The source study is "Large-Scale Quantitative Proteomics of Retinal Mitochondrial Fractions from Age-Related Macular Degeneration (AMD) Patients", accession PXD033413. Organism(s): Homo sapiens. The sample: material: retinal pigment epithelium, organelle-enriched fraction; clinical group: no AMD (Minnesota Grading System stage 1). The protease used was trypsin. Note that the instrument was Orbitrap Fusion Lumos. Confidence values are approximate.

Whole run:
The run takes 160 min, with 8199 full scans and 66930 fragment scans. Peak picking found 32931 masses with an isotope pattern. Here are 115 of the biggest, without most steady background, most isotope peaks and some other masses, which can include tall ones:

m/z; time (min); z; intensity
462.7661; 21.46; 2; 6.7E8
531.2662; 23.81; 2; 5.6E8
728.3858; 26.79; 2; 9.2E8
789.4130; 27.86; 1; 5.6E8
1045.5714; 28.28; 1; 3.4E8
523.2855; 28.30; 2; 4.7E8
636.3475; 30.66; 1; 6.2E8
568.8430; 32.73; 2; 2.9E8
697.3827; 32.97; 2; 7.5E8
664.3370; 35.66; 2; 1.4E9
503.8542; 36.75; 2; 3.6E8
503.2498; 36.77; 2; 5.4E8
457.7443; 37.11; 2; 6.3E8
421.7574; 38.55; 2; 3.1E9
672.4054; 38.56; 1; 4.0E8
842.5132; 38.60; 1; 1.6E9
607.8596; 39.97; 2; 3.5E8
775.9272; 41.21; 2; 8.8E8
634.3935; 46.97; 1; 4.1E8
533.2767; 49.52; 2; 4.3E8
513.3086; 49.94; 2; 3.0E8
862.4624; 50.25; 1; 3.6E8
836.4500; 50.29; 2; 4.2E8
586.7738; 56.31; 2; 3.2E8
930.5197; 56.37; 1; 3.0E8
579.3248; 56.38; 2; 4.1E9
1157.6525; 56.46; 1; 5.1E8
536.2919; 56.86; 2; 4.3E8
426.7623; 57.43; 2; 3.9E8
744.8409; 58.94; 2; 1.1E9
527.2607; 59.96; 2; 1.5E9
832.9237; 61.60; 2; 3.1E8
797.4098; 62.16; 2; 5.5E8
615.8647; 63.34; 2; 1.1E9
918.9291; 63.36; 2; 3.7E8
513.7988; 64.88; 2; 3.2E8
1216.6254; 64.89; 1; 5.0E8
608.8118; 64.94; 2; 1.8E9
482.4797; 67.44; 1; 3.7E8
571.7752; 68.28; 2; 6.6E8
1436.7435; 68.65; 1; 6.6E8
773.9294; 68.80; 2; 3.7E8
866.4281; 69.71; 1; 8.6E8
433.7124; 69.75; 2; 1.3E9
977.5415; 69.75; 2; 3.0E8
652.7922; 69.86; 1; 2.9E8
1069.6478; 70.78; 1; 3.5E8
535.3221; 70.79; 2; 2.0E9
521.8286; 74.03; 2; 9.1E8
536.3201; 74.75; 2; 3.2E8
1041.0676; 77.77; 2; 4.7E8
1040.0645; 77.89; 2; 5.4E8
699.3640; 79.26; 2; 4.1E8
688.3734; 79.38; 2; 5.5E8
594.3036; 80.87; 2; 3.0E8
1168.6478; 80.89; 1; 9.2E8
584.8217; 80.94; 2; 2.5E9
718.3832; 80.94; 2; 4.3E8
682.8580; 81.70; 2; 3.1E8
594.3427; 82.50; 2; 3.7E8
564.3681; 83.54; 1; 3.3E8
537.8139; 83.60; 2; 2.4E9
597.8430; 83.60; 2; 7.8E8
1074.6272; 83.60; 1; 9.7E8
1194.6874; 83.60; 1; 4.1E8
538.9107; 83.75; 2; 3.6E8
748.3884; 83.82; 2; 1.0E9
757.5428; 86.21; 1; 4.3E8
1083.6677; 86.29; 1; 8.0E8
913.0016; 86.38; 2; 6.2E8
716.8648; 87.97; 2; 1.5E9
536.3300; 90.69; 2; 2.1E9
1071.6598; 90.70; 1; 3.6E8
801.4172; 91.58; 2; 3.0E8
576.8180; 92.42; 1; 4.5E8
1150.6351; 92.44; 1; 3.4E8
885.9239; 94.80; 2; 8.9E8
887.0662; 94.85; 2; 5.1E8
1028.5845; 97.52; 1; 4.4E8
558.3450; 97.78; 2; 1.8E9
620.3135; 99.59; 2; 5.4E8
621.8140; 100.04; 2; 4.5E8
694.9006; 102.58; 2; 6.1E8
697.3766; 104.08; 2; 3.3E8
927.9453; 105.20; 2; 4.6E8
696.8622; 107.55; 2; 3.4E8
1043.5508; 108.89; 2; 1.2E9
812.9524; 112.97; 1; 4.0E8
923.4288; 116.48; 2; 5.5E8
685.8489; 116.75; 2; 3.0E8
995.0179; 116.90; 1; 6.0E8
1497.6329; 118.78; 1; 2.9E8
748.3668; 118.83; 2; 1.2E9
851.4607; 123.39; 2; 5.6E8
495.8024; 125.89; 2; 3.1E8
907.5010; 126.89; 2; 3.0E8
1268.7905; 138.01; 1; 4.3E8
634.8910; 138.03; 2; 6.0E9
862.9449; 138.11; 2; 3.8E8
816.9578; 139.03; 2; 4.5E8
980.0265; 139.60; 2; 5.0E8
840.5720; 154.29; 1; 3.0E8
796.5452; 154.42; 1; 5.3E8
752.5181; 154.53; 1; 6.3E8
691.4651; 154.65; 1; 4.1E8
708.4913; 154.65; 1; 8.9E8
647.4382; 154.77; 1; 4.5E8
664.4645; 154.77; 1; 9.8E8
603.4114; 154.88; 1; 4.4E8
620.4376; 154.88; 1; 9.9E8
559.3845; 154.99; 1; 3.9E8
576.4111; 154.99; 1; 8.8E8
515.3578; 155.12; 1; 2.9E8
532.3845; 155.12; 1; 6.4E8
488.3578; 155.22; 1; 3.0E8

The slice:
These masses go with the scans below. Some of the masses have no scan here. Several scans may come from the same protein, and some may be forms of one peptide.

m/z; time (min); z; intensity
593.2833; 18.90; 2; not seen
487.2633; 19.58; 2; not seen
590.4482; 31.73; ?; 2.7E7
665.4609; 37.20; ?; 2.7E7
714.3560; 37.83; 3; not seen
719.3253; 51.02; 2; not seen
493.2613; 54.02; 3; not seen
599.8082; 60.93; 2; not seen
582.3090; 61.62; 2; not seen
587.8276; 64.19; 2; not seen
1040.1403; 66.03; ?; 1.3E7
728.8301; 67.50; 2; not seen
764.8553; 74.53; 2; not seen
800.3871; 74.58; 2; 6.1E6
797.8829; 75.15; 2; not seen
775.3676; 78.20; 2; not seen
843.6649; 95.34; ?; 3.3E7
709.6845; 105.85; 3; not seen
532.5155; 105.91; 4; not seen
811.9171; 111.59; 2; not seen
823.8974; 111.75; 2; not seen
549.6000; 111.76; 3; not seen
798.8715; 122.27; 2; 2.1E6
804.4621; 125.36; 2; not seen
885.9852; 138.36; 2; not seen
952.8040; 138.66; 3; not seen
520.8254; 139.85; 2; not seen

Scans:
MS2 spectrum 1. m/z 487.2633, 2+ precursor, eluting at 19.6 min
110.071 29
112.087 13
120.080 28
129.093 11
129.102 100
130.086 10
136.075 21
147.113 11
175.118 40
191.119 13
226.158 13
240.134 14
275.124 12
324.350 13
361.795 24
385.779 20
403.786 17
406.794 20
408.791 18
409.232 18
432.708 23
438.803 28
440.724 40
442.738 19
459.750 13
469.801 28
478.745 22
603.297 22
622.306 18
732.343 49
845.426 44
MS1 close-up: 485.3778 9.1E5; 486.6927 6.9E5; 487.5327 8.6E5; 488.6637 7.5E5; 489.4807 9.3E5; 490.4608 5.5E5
Ranking:
  KLEQYHR - 0.98
Protein: Transmembrane and coiled-coil domain protein 3 (TMCC3, Q9ULS5)
Peak identities: 110.071 = imm. H; 112.087 = imm. R-17; 136.075 = imm. Y; 175.118 = y1; 478.745 = precursor-17^2; 603.297 = y4; 732.343 = y5; 845.426 = y6

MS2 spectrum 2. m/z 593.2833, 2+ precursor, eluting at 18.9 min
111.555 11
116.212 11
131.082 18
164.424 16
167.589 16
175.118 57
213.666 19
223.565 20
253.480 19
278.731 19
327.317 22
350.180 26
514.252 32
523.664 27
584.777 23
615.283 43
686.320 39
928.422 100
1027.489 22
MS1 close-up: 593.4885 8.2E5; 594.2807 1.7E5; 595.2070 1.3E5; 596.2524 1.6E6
Ranking:
  SAVGNAAHTSDR - 0.90
Peak identities: 131.082 = a2; 175.118 = y1; 514.252 = y10^2; 615.283 = y5; 686.320 = y6; 928.422 = y9; 1027.489 = y10

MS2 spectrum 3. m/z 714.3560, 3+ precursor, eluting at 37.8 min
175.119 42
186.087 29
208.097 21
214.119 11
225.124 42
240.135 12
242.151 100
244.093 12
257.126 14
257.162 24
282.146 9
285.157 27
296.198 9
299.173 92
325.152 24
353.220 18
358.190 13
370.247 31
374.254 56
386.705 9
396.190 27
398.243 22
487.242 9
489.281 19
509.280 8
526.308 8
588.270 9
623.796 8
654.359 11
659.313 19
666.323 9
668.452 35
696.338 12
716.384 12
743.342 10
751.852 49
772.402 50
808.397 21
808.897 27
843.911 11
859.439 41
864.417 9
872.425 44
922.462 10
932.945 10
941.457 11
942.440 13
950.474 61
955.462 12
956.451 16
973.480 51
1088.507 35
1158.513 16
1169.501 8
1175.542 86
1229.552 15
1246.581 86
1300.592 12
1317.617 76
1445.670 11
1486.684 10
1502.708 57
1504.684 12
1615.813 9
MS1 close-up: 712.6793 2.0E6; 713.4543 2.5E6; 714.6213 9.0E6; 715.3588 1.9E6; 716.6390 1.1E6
Ranking:
  LQGVGALGQAASDNSGPEDAKR - 0.99
Protein: BOS complex subunit NOMO2 (NOMO2, Q5JPE7) (or a close relative)
Peak identities: 175.119 = y1; 186.087 = int. QG; 214.119 = int. GVG; 225.124 = b2-17; 242.151 = b2; 257.126 = int. GQA; 282.146 = b3-17; 285.157 = int. QGV; 299.173 = b3; 358.190 = y6^2; 370.247 = a4; 374.254 = y3; 386.705 = y7^2; 398.243 = b4; 487.242 = y9^2; 489.281 = y4; 509.280 = b6-17; 526.308 = b6; 588.270 = y11^2; 623.796 = y12^2; 659.313 = y13^2; 743.342 = y15-17^2; 751.852 = y15^2; 772.402 = y7; 808.397 = y16^2; 808.897 = y16^2 iso1; 843.911 = y17^2; 859.439 = y8; 872.425 = y18^2; 941.457 = y20-18^2; 950.474 = y20^2; 955.462 = y9-18; 956.451 = y9-17; 973.480 = y9; 1088.507 = y10; 1158.513 = y11-17; 1175.542 = y11; 1229.552 = y12-17; 1246.581 = y12; 1300.592 = y13-17; 1317.617 = y13; 1445.670 = y14; 1502.708 = y15

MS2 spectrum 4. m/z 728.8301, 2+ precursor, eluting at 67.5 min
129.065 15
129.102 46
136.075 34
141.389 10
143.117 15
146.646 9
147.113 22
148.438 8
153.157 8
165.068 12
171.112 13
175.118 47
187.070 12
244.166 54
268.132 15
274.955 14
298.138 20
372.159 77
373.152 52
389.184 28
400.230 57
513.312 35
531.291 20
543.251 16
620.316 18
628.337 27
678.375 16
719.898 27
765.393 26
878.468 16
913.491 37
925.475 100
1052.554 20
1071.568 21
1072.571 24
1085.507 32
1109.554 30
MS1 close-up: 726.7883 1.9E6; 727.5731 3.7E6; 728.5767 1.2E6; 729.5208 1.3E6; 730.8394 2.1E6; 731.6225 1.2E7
Ranking:
  [Gln->pyro-Glu]-QLM[Oxidation]C[Carbamidomethyl]PAEDLPQR - 0.99
Protein: Sodium- and chloride-dependent GABA transporter 2 (SLC6A13, Q9NSD5)
Peak identities: 175.118 = y1; 298.138 = int. PAE; 372.159 = b3; 400.230 = y3; 513.312 = y4; 543.251 = y9^2; 628.337 = y5; 925.475 = y8; 1085.507 = y9

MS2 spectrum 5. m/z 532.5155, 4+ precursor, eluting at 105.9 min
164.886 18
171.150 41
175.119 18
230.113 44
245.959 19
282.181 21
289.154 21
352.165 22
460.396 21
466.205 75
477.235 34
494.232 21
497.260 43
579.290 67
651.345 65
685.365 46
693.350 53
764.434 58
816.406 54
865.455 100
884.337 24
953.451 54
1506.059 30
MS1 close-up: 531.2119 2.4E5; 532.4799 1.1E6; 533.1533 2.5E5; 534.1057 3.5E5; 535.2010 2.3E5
Ranking:
  DVHNIYGLYVHMATAD[Dehydrated]GLR - 0.25
  DVHNIYGLYVHMAT[Dehydrated]ADGLR - 0.10
The doubt is over which residue is modified.
Protein: Neutral alpha-glucosidase AB (GANAB, Q14697), if the peptide is right
Peak identities (top candidate): 175.119 = y1; 352.165 = b3; 466.205 = b4; 477.235 = y9^2; 579.290 = b5; 685.365 = y7; 693.350 = y13^2; 816.406 = y8; 953.451 = y9

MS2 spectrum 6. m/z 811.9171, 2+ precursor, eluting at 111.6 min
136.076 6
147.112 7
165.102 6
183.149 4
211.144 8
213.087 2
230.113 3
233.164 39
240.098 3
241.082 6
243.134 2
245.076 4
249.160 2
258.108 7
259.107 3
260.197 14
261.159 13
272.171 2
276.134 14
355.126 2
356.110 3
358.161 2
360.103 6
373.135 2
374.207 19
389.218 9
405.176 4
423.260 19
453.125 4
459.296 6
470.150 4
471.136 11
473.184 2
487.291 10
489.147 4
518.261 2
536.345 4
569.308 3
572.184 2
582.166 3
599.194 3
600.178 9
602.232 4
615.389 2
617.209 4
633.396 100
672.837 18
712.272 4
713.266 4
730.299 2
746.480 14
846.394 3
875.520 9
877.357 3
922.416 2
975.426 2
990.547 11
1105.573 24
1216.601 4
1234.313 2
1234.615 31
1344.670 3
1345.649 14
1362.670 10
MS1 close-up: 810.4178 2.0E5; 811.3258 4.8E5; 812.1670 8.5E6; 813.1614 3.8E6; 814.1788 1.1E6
Ranking:
  LFQEDDEIPLYLK - 0.99
Protein: Cytochrome c oxidase subunit 7A2, mitochondrial (COX7A2, P14406)
Peak identities: 136.076 = imm. Y; 147.112 = y1; 183.149 = int. IP-28; 211.144 = int. IP; 230.113 = int. QE-28; 233.164 = a2; 240.098 = int. QE-18; 243.134 = int. EI; 245.076 = int. ED; 258.108 = int. QE; 260.197 = y2; 261.159 = b2; 276.134 = int. FQ; 355.126 = int. QED-18; 358.161 = int. DEI; 360.103 = int. EDD; 373.135 = int. QED; 374.207 = int. PLY; 389.218 = b3; 405.176 = int. FQE; 423.260 = y3; 473.184 = int. DDEI; 487.291 = int. IPLY; 489.147 = int. EDDE; 518.261 = b4; 536.345 = y4; 633.396 = y5; 672.837 = y11-18^2; 730.299 = b6-18; 746.480 = y6; 875.520 = y7; 877.357 = b7; 990.547 = y8; 1105.573 = y9; 1216.601 = y10-18; 1234.615 = y10; 1344.670 = y11-18; 1362.670 = y11

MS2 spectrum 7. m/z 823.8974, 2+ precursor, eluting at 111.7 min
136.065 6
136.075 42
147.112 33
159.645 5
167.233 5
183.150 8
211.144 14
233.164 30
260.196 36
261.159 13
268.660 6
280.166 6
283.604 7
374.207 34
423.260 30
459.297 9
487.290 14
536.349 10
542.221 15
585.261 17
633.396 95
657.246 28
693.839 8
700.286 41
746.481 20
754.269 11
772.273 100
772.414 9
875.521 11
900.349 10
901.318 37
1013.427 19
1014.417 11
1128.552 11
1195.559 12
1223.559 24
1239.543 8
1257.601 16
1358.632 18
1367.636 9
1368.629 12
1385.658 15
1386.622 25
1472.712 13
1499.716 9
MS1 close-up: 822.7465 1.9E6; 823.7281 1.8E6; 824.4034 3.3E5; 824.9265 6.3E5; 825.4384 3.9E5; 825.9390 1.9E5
Relative to scan 6, the neutral mass is about 23.96 Da heavier. Recurring here: scan 6's b2, y1, y2, y3, y4, y5, y6 and y7. Moved by the same mass: that scan's b4 to 542.221, b7 to 901.318, y11 to 1386.622.
Ranking:
  LFQEDDEIPLYLK and an aluminium ion in place of three protons (+23.958 Da), position not fixed by the fragments - 0.90
Protein: Cytochrome c oxidase subunit 7A2, mitochondrial (COX7A2, P14406)
Peak identities: 136.075 = imm. Y; 147.112 = y1; 183.150 = int. IP-28; 211.144 = int. IP; 233.164 = a2; 260.196 = y2; 261.159 = b2; 374.207 = int. PLY; 423.260 = y3; 487.290 = int. IPLY; 536.349 = y4; 542.221 = b4; 633.396 = y5; 657.246 = b5; 746.481 = y6; 754.269 = b6-18; 772.273 = b6; 875.521 = y7; 901.318 = b7; 1014.417 = b8; 1368.629 = y11-18; 1386.622 = y11

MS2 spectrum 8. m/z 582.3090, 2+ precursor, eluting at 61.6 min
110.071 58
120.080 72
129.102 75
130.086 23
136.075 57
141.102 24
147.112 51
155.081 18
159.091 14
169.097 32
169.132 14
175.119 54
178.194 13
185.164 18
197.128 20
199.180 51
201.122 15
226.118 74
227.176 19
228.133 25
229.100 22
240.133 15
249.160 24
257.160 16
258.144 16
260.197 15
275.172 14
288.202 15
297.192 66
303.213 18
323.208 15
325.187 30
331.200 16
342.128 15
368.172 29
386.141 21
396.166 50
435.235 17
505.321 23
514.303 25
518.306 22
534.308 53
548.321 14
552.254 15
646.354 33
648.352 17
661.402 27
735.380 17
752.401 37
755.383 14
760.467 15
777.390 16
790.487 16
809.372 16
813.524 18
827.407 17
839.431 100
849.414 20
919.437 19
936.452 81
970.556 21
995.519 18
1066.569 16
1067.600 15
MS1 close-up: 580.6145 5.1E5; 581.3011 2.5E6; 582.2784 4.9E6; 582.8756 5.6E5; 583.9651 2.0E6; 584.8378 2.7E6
Ranking:
  PAGVPMSTYLK - 0.99
Protein: Ubiquinol-cytochrome c reductase complex assembly factor 6 (UQCC6, Q69YU5)
Peak identities: 129.102 = y1-18; 130.086 = y1-17; 136.075 = imm. Y; 141.102 = a2; 147.112 = y1; 169.097 = b2; 226.118 = b3; 228.133 = int. AGV; 260.197 = y2; 297.192 = a4; 325.187 = b4; 839.431 = y7; 995.519 = y9

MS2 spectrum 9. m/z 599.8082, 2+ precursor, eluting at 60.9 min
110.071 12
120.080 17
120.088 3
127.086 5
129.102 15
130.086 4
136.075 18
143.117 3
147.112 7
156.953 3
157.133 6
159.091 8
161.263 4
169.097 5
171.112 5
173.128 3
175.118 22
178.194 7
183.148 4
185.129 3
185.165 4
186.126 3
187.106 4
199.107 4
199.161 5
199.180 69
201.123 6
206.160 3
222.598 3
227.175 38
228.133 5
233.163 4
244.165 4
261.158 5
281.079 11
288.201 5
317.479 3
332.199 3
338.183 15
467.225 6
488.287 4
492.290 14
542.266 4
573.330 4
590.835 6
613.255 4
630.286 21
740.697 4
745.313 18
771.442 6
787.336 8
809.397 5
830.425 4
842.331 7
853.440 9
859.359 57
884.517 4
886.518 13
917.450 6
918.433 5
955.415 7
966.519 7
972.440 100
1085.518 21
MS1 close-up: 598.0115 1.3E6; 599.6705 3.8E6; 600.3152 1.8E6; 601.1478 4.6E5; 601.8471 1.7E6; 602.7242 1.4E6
Ranking:
  ILLNDYEYR - 0.99
Protein: Afadin- and alpha-actinin-binding protein (SSX2IP, Q9Y2D8)
Peak identities: 136.075 = imm. Y; 175.118 = y1; 199.180 = a2; 227.175 = b2; 228.133 = int. LN; 338.183 = y2; 467.225 = y3; 613.255 = y4-17; 630.286 = y4; 745.313 = y5; 842.331 = y6-17; 859.359 = y6; 955.415 = y7-17; 972.440 = y7; 1085.518 = y8

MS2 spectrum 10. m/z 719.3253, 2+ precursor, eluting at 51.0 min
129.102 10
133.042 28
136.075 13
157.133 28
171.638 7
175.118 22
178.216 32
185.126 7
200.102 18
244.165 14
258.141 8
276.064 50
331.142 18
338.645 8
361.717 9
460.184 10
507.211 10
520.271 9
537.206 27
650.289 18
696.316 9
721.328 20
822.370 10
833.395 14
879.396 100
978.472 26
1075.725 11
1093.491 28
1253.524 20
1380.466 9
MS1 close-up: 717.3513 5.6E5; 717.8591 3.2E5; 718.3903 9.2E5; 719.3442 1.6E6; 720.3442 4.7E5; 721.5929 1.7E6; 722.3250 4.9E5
Ranking:
  ALC[Carbamidomethyl]DVGTAIS[Formyl]C[Carbamidomethyl]SR - 0.45
  ALC[Carbamidomethyl]DVGTAISC[Carbamidomethyl]S[Formyl]R - 0.45
The doubt is over which residue is modified.
Protein: Vitamin K epoxide reductase complex subunit 1 (VKORC1, Q9BQB6)
Peak identities (top candidate): 133.042 = imm. C(cam); 157.133 = a2; 175.118 = y1; 185.126 = b2; 258.141 = int. VGT; 276.064 = int. C[Carbamidomethyl]D; 460.184 = b4; 537.206 = y4; 650.289 = y5; 721.328 = y6; 822.370 = y7; 879.396 = y8; 978.472 = y9; 1093.491 = y10; 1253.524 = y11

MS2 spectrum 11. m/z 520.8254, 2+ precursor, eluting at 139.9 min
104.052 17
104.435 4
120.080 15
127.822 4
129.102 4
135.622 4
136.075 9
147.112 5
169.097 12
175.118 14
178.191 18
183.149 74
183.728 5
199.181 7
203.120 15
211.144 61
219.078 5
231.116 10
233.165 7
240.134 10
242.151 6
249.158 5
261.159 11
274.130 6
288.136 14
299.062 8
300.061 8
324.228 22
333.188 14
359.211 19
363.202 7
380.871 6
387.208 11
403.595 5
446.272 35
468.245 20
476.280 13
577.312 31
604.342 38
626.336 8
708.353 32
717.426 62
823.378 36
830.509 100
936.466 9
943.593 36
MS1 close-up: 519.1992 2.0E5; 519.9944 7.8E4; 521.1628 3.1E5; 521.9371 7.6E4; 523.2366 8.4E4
Ranking:
  PLLLQLTSR - 0.99
Protein: BOS complex subunit NOMO2 (NOMO2, Q5JPE7) (or a close relative)
Peak identities: 175.118 = y1; 183.149 = a2; 211.144 = b2; 242.151 = int. LQ; 324.228 = b3; 359.211 = y6^2; 363.202 = y3; 476.280 = y4; 604.342 = y5; 717.426 = y6; 830.509 = y7; 943.593 = y8

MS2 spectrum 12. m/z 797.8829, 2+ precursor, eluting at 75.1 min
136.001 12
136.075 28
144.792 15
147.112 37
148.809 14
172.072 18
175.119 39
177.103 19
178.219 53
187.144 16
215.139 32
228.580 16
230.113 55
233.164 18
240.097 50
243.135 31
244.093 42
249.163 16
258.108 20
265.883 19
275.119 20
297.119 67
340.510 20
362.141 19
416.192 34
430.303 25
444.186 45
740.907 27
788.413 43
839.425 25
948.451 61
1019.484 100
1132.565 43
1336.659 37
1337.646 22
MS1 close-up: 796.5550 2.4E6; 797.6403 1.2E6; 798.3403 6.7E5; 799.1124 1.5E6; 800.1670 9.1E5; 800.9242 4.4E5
Ranking:
  EQGFIAC[Carbamidomethyl]GGEDGLLK isolated at M+1 - 0.99
Protein: WD repeat-containing protein 35 (WDR35, Q9P2L0)
Peak identities: 147.112 = y1; 230.113 = a2; 240.097 = b2-18; 244.093 = int. GGE; 258.108 = b2; 297.119 = b3-18; 430.303 = y4; 444.186 = b4-18; 788.413 = y8; 948.451 = y9; 1019.484 = y10; 1132.565 = y11; 1336.659 = y13

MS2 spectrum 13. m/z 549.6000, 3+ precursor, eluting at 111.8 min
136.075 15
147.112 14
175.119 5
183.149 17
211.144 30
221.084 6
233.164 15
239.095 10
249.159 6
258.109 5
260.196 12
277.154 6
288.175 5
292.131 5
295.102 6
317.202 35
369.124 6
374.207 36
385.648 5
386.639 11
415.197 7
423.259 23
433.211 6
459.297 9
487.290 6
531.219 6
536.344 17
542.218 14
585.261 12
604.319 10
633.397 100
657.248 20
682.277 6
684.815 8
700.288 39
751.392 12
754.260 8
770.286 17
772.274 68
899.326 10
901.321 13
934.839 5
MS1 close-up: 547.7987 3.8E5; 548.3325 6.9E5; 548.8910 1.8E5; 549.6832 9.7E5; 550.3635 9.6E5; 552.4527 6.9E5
Same neutral mass as scan 7, at another charge and at about the same time. Shared peaks include that scan's b5, b6, b7, y1, y2, y3, y4 and y5.
Ranking:
  LFQEDDEIPLYLK + an aluminium ion in place of three protons (+23.958 Da) (site open) - 0.90
Protein: Cytochrome c oxidase subunit 7A2, mitochondrial (COX7A2, P14406)
Peak identities: 136.075 = imm. Y; 147.112 = y1; 183.149 = int. IP-28; 211.144 = int. IP; 233.164 = a2; 249.159 = int. LY-28; 260.196 = y2; 277.154 = int. LY; 317.202 = y5^2; 374.207 = int. PLY; 423.259 = y3; 487.290 = int. IPLY; 536.344 = y4; 542.218 = b4; 633.397 = y5; 657.248 = b5; 684.815 = y11-18^2; 754.260 = b6-18; 772.274 = b6; 901.321 = b7

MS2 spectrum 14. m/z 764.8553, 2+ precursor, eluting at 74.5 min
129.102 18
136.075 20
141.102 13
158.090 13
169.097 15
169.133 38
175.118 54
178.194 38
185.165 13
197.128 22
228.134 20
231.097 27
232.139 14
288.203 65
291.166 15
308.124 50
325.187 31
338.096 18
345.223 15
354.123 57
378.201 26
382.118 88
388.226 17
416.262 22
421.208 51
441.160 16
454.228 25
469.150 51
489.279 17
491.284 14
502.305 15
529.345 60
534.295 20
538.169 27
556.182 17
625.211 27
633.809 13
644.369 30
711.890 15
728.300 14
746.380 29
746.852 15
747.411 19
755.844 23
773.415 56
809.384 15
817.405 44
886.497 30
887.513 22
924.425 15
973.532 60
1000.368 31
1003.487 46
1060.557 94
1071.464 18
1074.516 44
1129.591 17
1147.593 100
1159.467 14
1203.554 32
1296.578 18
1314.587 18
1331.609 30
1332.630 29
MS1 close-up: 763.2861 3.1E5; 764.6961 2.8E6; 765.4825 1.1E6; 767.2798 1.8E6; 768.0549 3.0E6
Ranking:
  C[Pyro-carbamidomethyl]THSSSIEDLALGR - 0.70
Protein: Glycoprotein-N-acetylgalactosamine 3-beta-galactosyltransferase 1 (C1GALT1, Q9NS00), if the peptide is right
Peak identities: 158.090 = y1-17; 175.118 = y1; 232.139 = y2; 345.223 = y3; 354.123 = a3; 378.201 = y7-18^2; 382.118 = b3; 416.262 = y4; 469.150 = b4; 529.345 = y5; 538.169 = b5-18; 556.182 = b5; 625.211 = b6-18; 644.369 = y6; 755.844 = precursor-18^2; 773.415 = y7; 886.497 = y8; 973.532 = y9; 1000.368 = b9; 1060.557 = y10; 1129.591 = y11-18; 1147.593 = y11

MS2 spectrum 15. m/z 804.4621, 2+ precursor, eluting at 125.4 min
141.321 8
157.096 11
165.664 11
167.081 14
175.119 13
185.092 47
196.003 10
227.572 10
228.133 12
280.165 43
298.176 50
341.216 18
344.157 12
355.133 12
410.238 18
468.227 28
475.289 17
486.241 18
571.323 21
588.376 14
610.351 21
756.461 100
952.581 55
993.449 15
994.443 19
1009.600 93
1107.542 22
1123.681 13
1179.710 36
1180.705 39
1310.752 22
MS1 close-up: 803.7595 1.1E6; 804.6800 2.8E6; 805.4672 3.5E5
Ranking:
  PSIMGIGPVPAISGALK - 0.99
Protein: 3-ketoacyl-CoA thiolase, mitochondrial (ACAA2, P42765)
Peak identities: 157.096 = a2; 167.081 = b2-18; 185.092 = b2; 228.133 = int. GIG; 280.165 = b3-18; 298.176 = b3; 468.227 = b5-18; 475.289 = y5; 486.241 = b5; 588.376 = y6; 756.461 = y8; 952.581 = y10; 1009.600 = y11; 1179.710 = y13; 1180.705 = y13 iso1; 1310.752 = y14

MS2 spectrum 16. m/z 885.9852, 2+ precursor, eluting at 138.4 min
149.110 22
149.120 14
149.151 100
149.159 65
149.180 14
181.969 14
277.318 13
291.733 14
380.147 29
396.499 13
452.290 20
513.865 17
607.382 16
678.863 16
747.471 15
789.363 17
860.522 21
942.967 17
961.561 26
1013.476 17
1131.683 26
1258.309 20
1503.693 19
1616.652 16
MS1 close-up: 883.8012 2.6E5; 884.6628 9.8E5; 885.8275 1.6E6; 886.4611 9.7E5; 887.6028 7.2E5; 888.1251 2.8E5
Ranking:
  SEYFLGLTPVGVVVYK - 0.90
Protein: Band 4.1-like protein 4A (EPB41L4A, Q9HCS5)
Peak identities: 380.147 = b3; 452.290 = int. PVGVV; 607.382 = y5; 860.522 = y8; 961.561 = y9; 1131.683 = y11

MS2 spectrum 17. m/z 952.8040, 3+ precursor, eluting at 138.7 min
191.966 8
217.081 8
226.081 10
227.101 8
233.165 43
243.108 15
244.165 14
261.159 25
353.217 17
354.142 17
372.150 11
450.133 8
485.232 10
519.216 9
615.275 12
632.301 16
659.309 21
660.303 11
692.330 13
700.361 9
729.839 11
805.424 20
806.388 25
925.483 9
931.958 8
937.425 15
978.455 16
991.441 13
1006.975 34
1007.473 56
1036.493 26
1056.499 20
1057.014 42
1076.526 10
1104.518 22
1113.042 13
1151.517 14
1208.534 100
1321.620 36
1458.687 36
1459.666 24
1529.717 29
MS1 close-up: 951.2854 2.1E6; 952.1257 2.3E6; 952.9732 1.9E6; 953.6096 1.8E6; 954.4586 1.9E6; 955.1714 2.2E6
Ranking:
  LFENQLVGPESIAHIGDVMFTGTAD[Dehydrated]GR - 0.45
  LFENQLVGPESIAHIGDVMFT[Dehydrated]GTADGR - 0.20
  LFENQLVGPESIAHIGDVMFTGT[Dehydrated]ADGR - 0.20
The doubt is over which residue is modified.
Protein: Adipocyte plasma membrane-associated protein (APMAP, Q9HDC9)
Peak identities (top candidate): 217.081 = int. ES; 226.081 = int. AD[Dehydrated]G; 227.101 = int. PE; 233.165 = a2; 243.108 = int. NQ; 261.159 = b2; 354.142 = int. ENQ-18; 372.150 = int. ENQ; 485.232 = int. ENQL; 519.216 = int. FENQ; 615.275 = b5-17; 632.301 = b5; 659.309 = y7; 729.839 = y14^2; 806.388 = y8; 937.425 = y9; 978.455 = y19^2; 1006.975 = y20^2; 1007.473 = y20^2 iso1; 1036.493 = y10; 1056.499 = y21^2; 1113.042 = y22^2; 1151.517 = y11; 1208.534 = y12; 1321.620 = y13; 1458.687 = y14; 1529.717 = y15

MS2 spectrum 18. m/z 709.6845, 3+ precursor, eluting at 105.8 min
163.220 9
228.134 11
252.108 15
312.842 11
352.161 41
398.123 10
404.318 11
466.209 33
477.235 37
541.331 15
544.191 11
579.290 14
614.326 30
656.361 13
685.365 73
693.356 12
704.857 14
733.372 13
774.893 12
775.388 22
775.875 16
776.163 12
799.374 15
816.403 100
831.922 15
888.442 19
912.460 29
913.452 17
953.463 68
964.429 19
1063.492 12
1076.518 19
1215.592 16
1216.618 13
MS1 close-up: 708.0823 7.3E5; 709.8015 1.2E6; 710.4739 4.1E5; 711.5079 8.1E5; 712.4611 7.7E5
Ranking:
  DVHNIYGLYVHMATAD[Dehydrated]GLR - 0.60
  DVHNIYGLYVHMAT[Dehydrated]ADGLR - 0.30
The doubt is over which residue is modified.
Protein: Neutral alpha-glucosidase AB (GANAB, Q14697)
Peak identities (top candidate): 228.134 = int. NI; 252.108 = int. HN; 352.161 = b3; 466.209 = b4; 477.235 = y9^2; 579.290 = b5; 614.326 = y6; 685.365 = y7; 693.356 = y13^2; 774.893 = y14^2; 775.388 = y14^2 iso1; 799.374 = b7; 816.403 = y8; 888.442 = y16^2; 912.460 = b8; 953.463 = y9; 1215.592 = y11

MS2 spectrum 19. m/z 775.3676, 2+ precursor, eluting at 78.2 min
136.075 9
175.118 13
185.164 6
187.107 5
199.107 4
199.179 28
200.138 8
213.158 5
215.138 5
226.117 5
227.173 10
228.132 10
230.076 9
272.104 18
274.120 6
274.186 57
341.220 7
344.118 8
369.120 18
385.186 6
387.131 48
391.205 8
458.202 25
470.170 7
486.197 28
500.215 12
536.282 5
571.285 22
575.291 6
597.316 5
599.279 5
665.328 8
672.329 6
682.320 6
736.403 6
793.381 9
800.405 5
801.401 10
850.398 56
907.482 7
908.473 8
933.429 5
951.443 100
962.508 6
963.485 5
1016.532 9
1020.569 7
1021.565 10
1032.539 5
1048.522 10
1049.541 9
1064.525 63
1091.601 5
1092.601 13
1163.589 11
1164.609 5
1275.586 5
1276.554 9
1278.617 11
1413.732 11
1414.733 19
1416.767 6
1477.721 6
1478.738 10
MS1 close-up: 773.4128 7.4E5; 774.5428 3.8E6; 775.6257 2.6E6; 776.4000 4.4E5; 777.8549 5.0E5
Ranking:
  C[Pyro-carbamidomethyl]KDVLTGQEFDVR - 0.75
Protein: Glycerol-3-phosphate dehydrogenase, mitochondrial (GPD2, P43304), if the peptide is right
Peak identities: 175.118 = y1; 185.164 = int. VL-28; 213.158 = int. VL; 215.138 = int. LT; 272.104 = b2; 274.186 = y2; 369.120 = b3-18; 387.131 = b3; 458.202 = a4; 486.197 = b4; 536.282 = y4; 571.285 = a5; 599.279 = b5; 665.328 = y5; 682.320 = b6-18; 793.381 = y6; 850.398 = y7; 933.429 = y8-18; 951.443 = y8; 1064.525 = y9; 1163.589 = y10; 1276.554 = b11; 1278.617 = y11

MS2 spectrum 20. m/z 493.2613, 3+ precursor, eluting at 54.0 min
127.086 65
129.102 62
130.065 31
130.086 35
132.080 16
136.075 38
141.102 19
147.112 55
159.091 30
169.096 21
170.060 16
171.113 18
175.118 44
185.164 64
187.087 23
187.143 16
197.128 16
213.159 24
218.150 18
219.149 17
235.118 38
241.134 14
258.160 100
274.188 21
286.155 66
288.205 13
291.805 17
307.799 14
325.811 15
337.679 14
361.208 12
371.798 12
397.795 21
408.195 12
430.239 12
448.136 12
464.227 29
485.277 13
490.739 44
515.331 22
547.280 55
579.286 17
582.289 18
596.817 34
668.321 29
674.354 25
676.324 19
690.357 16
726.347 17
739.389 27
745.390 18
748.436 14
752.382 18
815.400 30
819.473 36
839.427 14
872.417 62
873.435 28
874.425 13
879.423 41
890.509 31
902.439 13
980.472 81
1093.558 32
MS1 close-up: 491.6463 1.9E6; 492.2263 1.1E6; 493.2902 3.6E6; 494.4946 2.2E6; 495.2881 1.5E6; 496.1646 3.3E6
Ranking:
  VWVLTGDKMETAK - 0.99
Protein: Phospholipid-transporting ATPase IG (ATP11C, Q8NB49)
Peak identities: 129.102 = y1-18; 130.086 = y1-17; 147.112 = y1; 159.091 = imm. W; 218.150 = y2; 258.160 = a2; 286.155 = b2; 490.739 = y9^2; 547.280 = y10^2; 579.286 = y5; 596.817 = y11^2; 739.389 = precursor^2; 879.423 = y8; 980.472 = y9; 1093.558 = y10

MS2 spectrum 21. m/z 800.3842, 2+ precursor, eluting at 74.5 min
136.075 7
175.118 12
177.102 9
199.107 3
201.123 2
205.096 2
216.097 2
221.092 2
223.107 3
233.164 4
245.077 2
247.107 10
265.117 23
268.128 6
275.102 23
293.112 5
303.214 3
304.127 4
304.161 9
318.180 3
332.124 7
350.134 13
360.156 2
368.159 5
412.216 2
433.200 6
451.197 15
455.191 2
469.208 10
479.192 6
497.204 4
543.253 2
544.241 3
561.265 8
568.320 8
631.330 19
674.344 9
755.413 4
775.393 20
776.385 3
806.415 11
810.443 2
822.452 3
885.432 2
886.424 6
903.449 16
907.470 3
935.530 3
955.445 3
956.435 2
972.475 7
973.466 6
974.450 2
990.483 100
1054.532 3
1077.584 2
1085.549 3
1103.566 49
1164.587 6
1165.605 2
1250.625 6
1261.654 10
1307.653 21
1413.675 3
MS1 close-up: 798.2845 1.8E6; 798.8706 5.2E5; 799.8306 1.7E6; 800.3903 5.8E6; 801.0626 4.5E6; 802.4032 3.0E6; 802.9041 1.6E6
Ranking:
  EYGFISQTLQEER - 0.99
Protein: Transmembrane and coiled-coil domain protein 3 (TMCC3, Q9ULS5)
Peak identities: 136.075 = imm. Y; 175.118 = y1; 177.102 = int. GF-28; 201.123 = int. IS; 205.096 = int. GF; 216.097 = int. SQ; 221.092 = int. YG; 265.117 = a2; 275.102 = b2-18; 293.112 = b2; 304.161 = y2; 318.180 = int. GFI; 332.124 = b3-18; 350.134 = b3; 368.159 = int. YGF; 433.200 = y3; 469.208 = a4; 479.192 = b4-18; 497.204 = b4; 543.253 = y4-18; 561.265 = y4; 674.344 = y5; 775.393 = y6; 885.432 = y7-18; 886.424 = y7-17; 903.449 = y7; 972.475 = y8-18; 990.483 = y8; 1085.549 = y9-18; 1103.566 = y9; 1250.625 = y10; 1307.653 = y11

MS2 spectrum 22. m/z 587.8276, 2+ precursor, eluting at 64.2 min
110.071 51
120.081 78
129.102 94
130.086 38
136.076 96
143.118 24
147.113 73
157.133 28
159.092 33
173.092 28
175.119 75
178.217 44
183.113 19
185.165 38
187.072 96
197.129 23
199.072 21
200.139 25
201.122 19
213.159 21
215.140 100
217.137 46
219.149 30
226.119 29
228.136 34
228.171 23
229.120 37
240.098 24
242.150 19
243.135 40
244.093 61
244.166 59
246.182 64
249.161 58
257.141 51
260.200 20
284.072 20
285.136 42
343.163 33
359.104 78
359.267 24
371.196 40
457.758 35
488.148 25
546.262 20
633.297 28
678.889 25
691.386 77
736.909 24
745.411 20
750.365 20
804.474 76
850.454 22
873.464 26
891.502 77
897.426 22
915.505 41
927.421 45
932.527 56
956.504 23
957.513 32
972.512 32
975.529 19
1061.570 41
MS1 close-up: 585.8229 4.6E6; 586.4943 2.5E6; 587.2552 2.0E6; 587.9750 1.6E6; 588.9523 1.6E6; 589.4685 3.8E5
Ranking:
  IEQLSNMIVK - 0.99
Protein: Transforming growth factor beta-2 proprotein (TGFB2, P61812)
Peak identities: 129.102 = y1-18; 130.086 = y1-17; 147.113 = y1; 215.140 = a2; 228.171 = y2-18; 243.135 = b2; 246.182 = y2; 359.267 = y3; 371.196 = b3; 457.758 = y8-18^2; 691.386 = y6; 804.474 = y7; 915.505 = y8-17; 932.527 = y8; 1061.570 = y9

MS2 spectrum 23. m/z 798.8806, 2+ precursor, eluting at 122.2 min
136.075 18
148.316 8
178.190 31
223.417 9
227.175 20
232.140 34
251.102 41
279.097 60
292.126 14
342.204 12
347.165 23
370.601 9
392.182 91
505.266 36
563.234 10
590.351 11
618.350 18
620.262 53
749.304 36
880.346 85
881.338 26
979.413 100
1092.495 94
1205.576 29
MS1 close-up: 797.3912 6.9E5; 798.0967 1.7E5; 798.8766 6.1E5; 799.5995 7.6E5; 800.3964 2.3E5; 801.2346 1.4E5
Ranking:
  DYLLLVMEGTDDGR - 0.99
Protein: Adipocyte plasma membrane-associated protein (APMAP, Q9HDC9)
Peak identities: 136.075 = imm. Y; 227.175 = int. LL; 232.140 = y2; 251.102 = a2; 279.097 = b2; 347.165 = y3; 392.182 = b3; 505.266 = b4; 590.351 = a5; 618.350 = b5; 620.262 = y6; 749.304 = y7; 880.346 = y8; 979.413 = y9; 1092.495 = y10; 1205.576 = y11

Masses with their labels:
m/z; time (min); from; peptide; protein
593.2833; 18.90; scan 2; SAVGNAAHTSDR; -
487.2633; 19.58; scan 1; KLEQYHR; TMCC3
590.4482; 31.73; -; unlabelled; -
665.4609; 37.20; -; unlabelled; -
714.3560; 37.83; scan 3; LQGVGALGQAASDNSGPEDAKR; NOMO2 (or a close relative)
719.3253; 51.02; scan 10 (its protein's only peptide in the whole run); ALC[Carbamidomethyl]DVGTAIS[Formyl]C[Carbamidomethyl]SR (site uncertain); VKORC1 (rests on one peptide)
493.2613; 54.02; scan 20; VWVLTGDKMETAK; ATP11C
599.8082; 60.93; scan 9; ILLNDYEYR; SSX2IP
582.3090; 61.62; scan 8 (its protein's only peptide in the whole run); PAGVPMSTYLK; UQCC6 (rests on one peptide)
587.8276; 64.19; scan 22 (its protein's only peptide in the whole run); IEQLSNMIVK; TGFB2 (rests on one peptide)
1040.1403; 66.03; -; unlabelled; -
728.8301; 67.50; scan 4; [Gln->pyro-Glu]-QLM[Oxidation]C[Carbamidomethyl]PAEDLPQR; SLC6A13
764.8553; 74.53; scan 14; C[Pyro-carbamidomethyl]THSSSIEDLALGR (uncertain); C1GALT1, if the peptide is right
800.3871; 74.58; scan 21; EYGFISQTLQEER; TMCC3
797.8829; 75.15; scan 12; EQGFIAC[Carbamidomethyl]GGEDGLLK isolated at M+1; WDR35
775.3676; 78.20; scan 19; C[Pyro-carbamidomethyl]KDVLTGQEFDVR (uncertain); GPD2, if the peptide is right
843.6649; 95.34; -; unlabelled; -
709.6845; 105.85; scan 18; DVHNIYGLYVHMATAD[Dehydrated]GLR (site uncertain); GANAB
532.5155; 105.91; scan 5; DVHNIYGLYVHMATAD[Dehydrated]GLR (only a guess); GANAB, if the peptide is right
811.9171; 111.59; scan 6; LFQEDDEIPLYLK; COX7A2
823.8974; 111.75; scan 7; LFQEDDEIPLYLK + an aluminium ion in place of three protons (+23.958 Da) (site open); COX7A2
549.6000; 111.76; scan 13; LFQEDDEIPLYLK with an aluminium ion in place of three protons (+23.958 Da); the site is not settled; COX7A2
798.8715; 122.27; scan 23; DYLLLVMEGTDDGR; APMAP
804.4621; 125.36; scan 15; PSIMGIGPVPAISGALK; ACAA2
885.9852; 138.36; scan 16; SEYFLGLTPVGVVVYK; EPB41L4A
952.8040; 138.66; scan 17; LFENQLVGPESIAHIGDVMFTGTAD[Dehydrated]GR (site uncertain); APMAP
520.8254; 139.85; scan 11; PLLLQLTSR; NOMO2 (or a close relative)

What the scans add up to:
- Scans 1 and 21: 2 peptides of Transmembrane and coiled-coil domain protein 3 (TMCC3, Q9ULS5). These scans cover residues 132-138 and 318-330 of its 477 residues.
- Scans 3 and 11: 2 peptides of BOS complex subunit NOMO2 (NOMO2, Q5JPE7). These scans cover residues 1182-1212 of its 1267 residues. Each could also come from a close relative.
- Scans 17 and 23: 2 peptides of Adipocyte plasma membrane-associated protein (APMAP, Q9HDC9). These scans cover residues 94-120 and 225-238 of its 416 residues.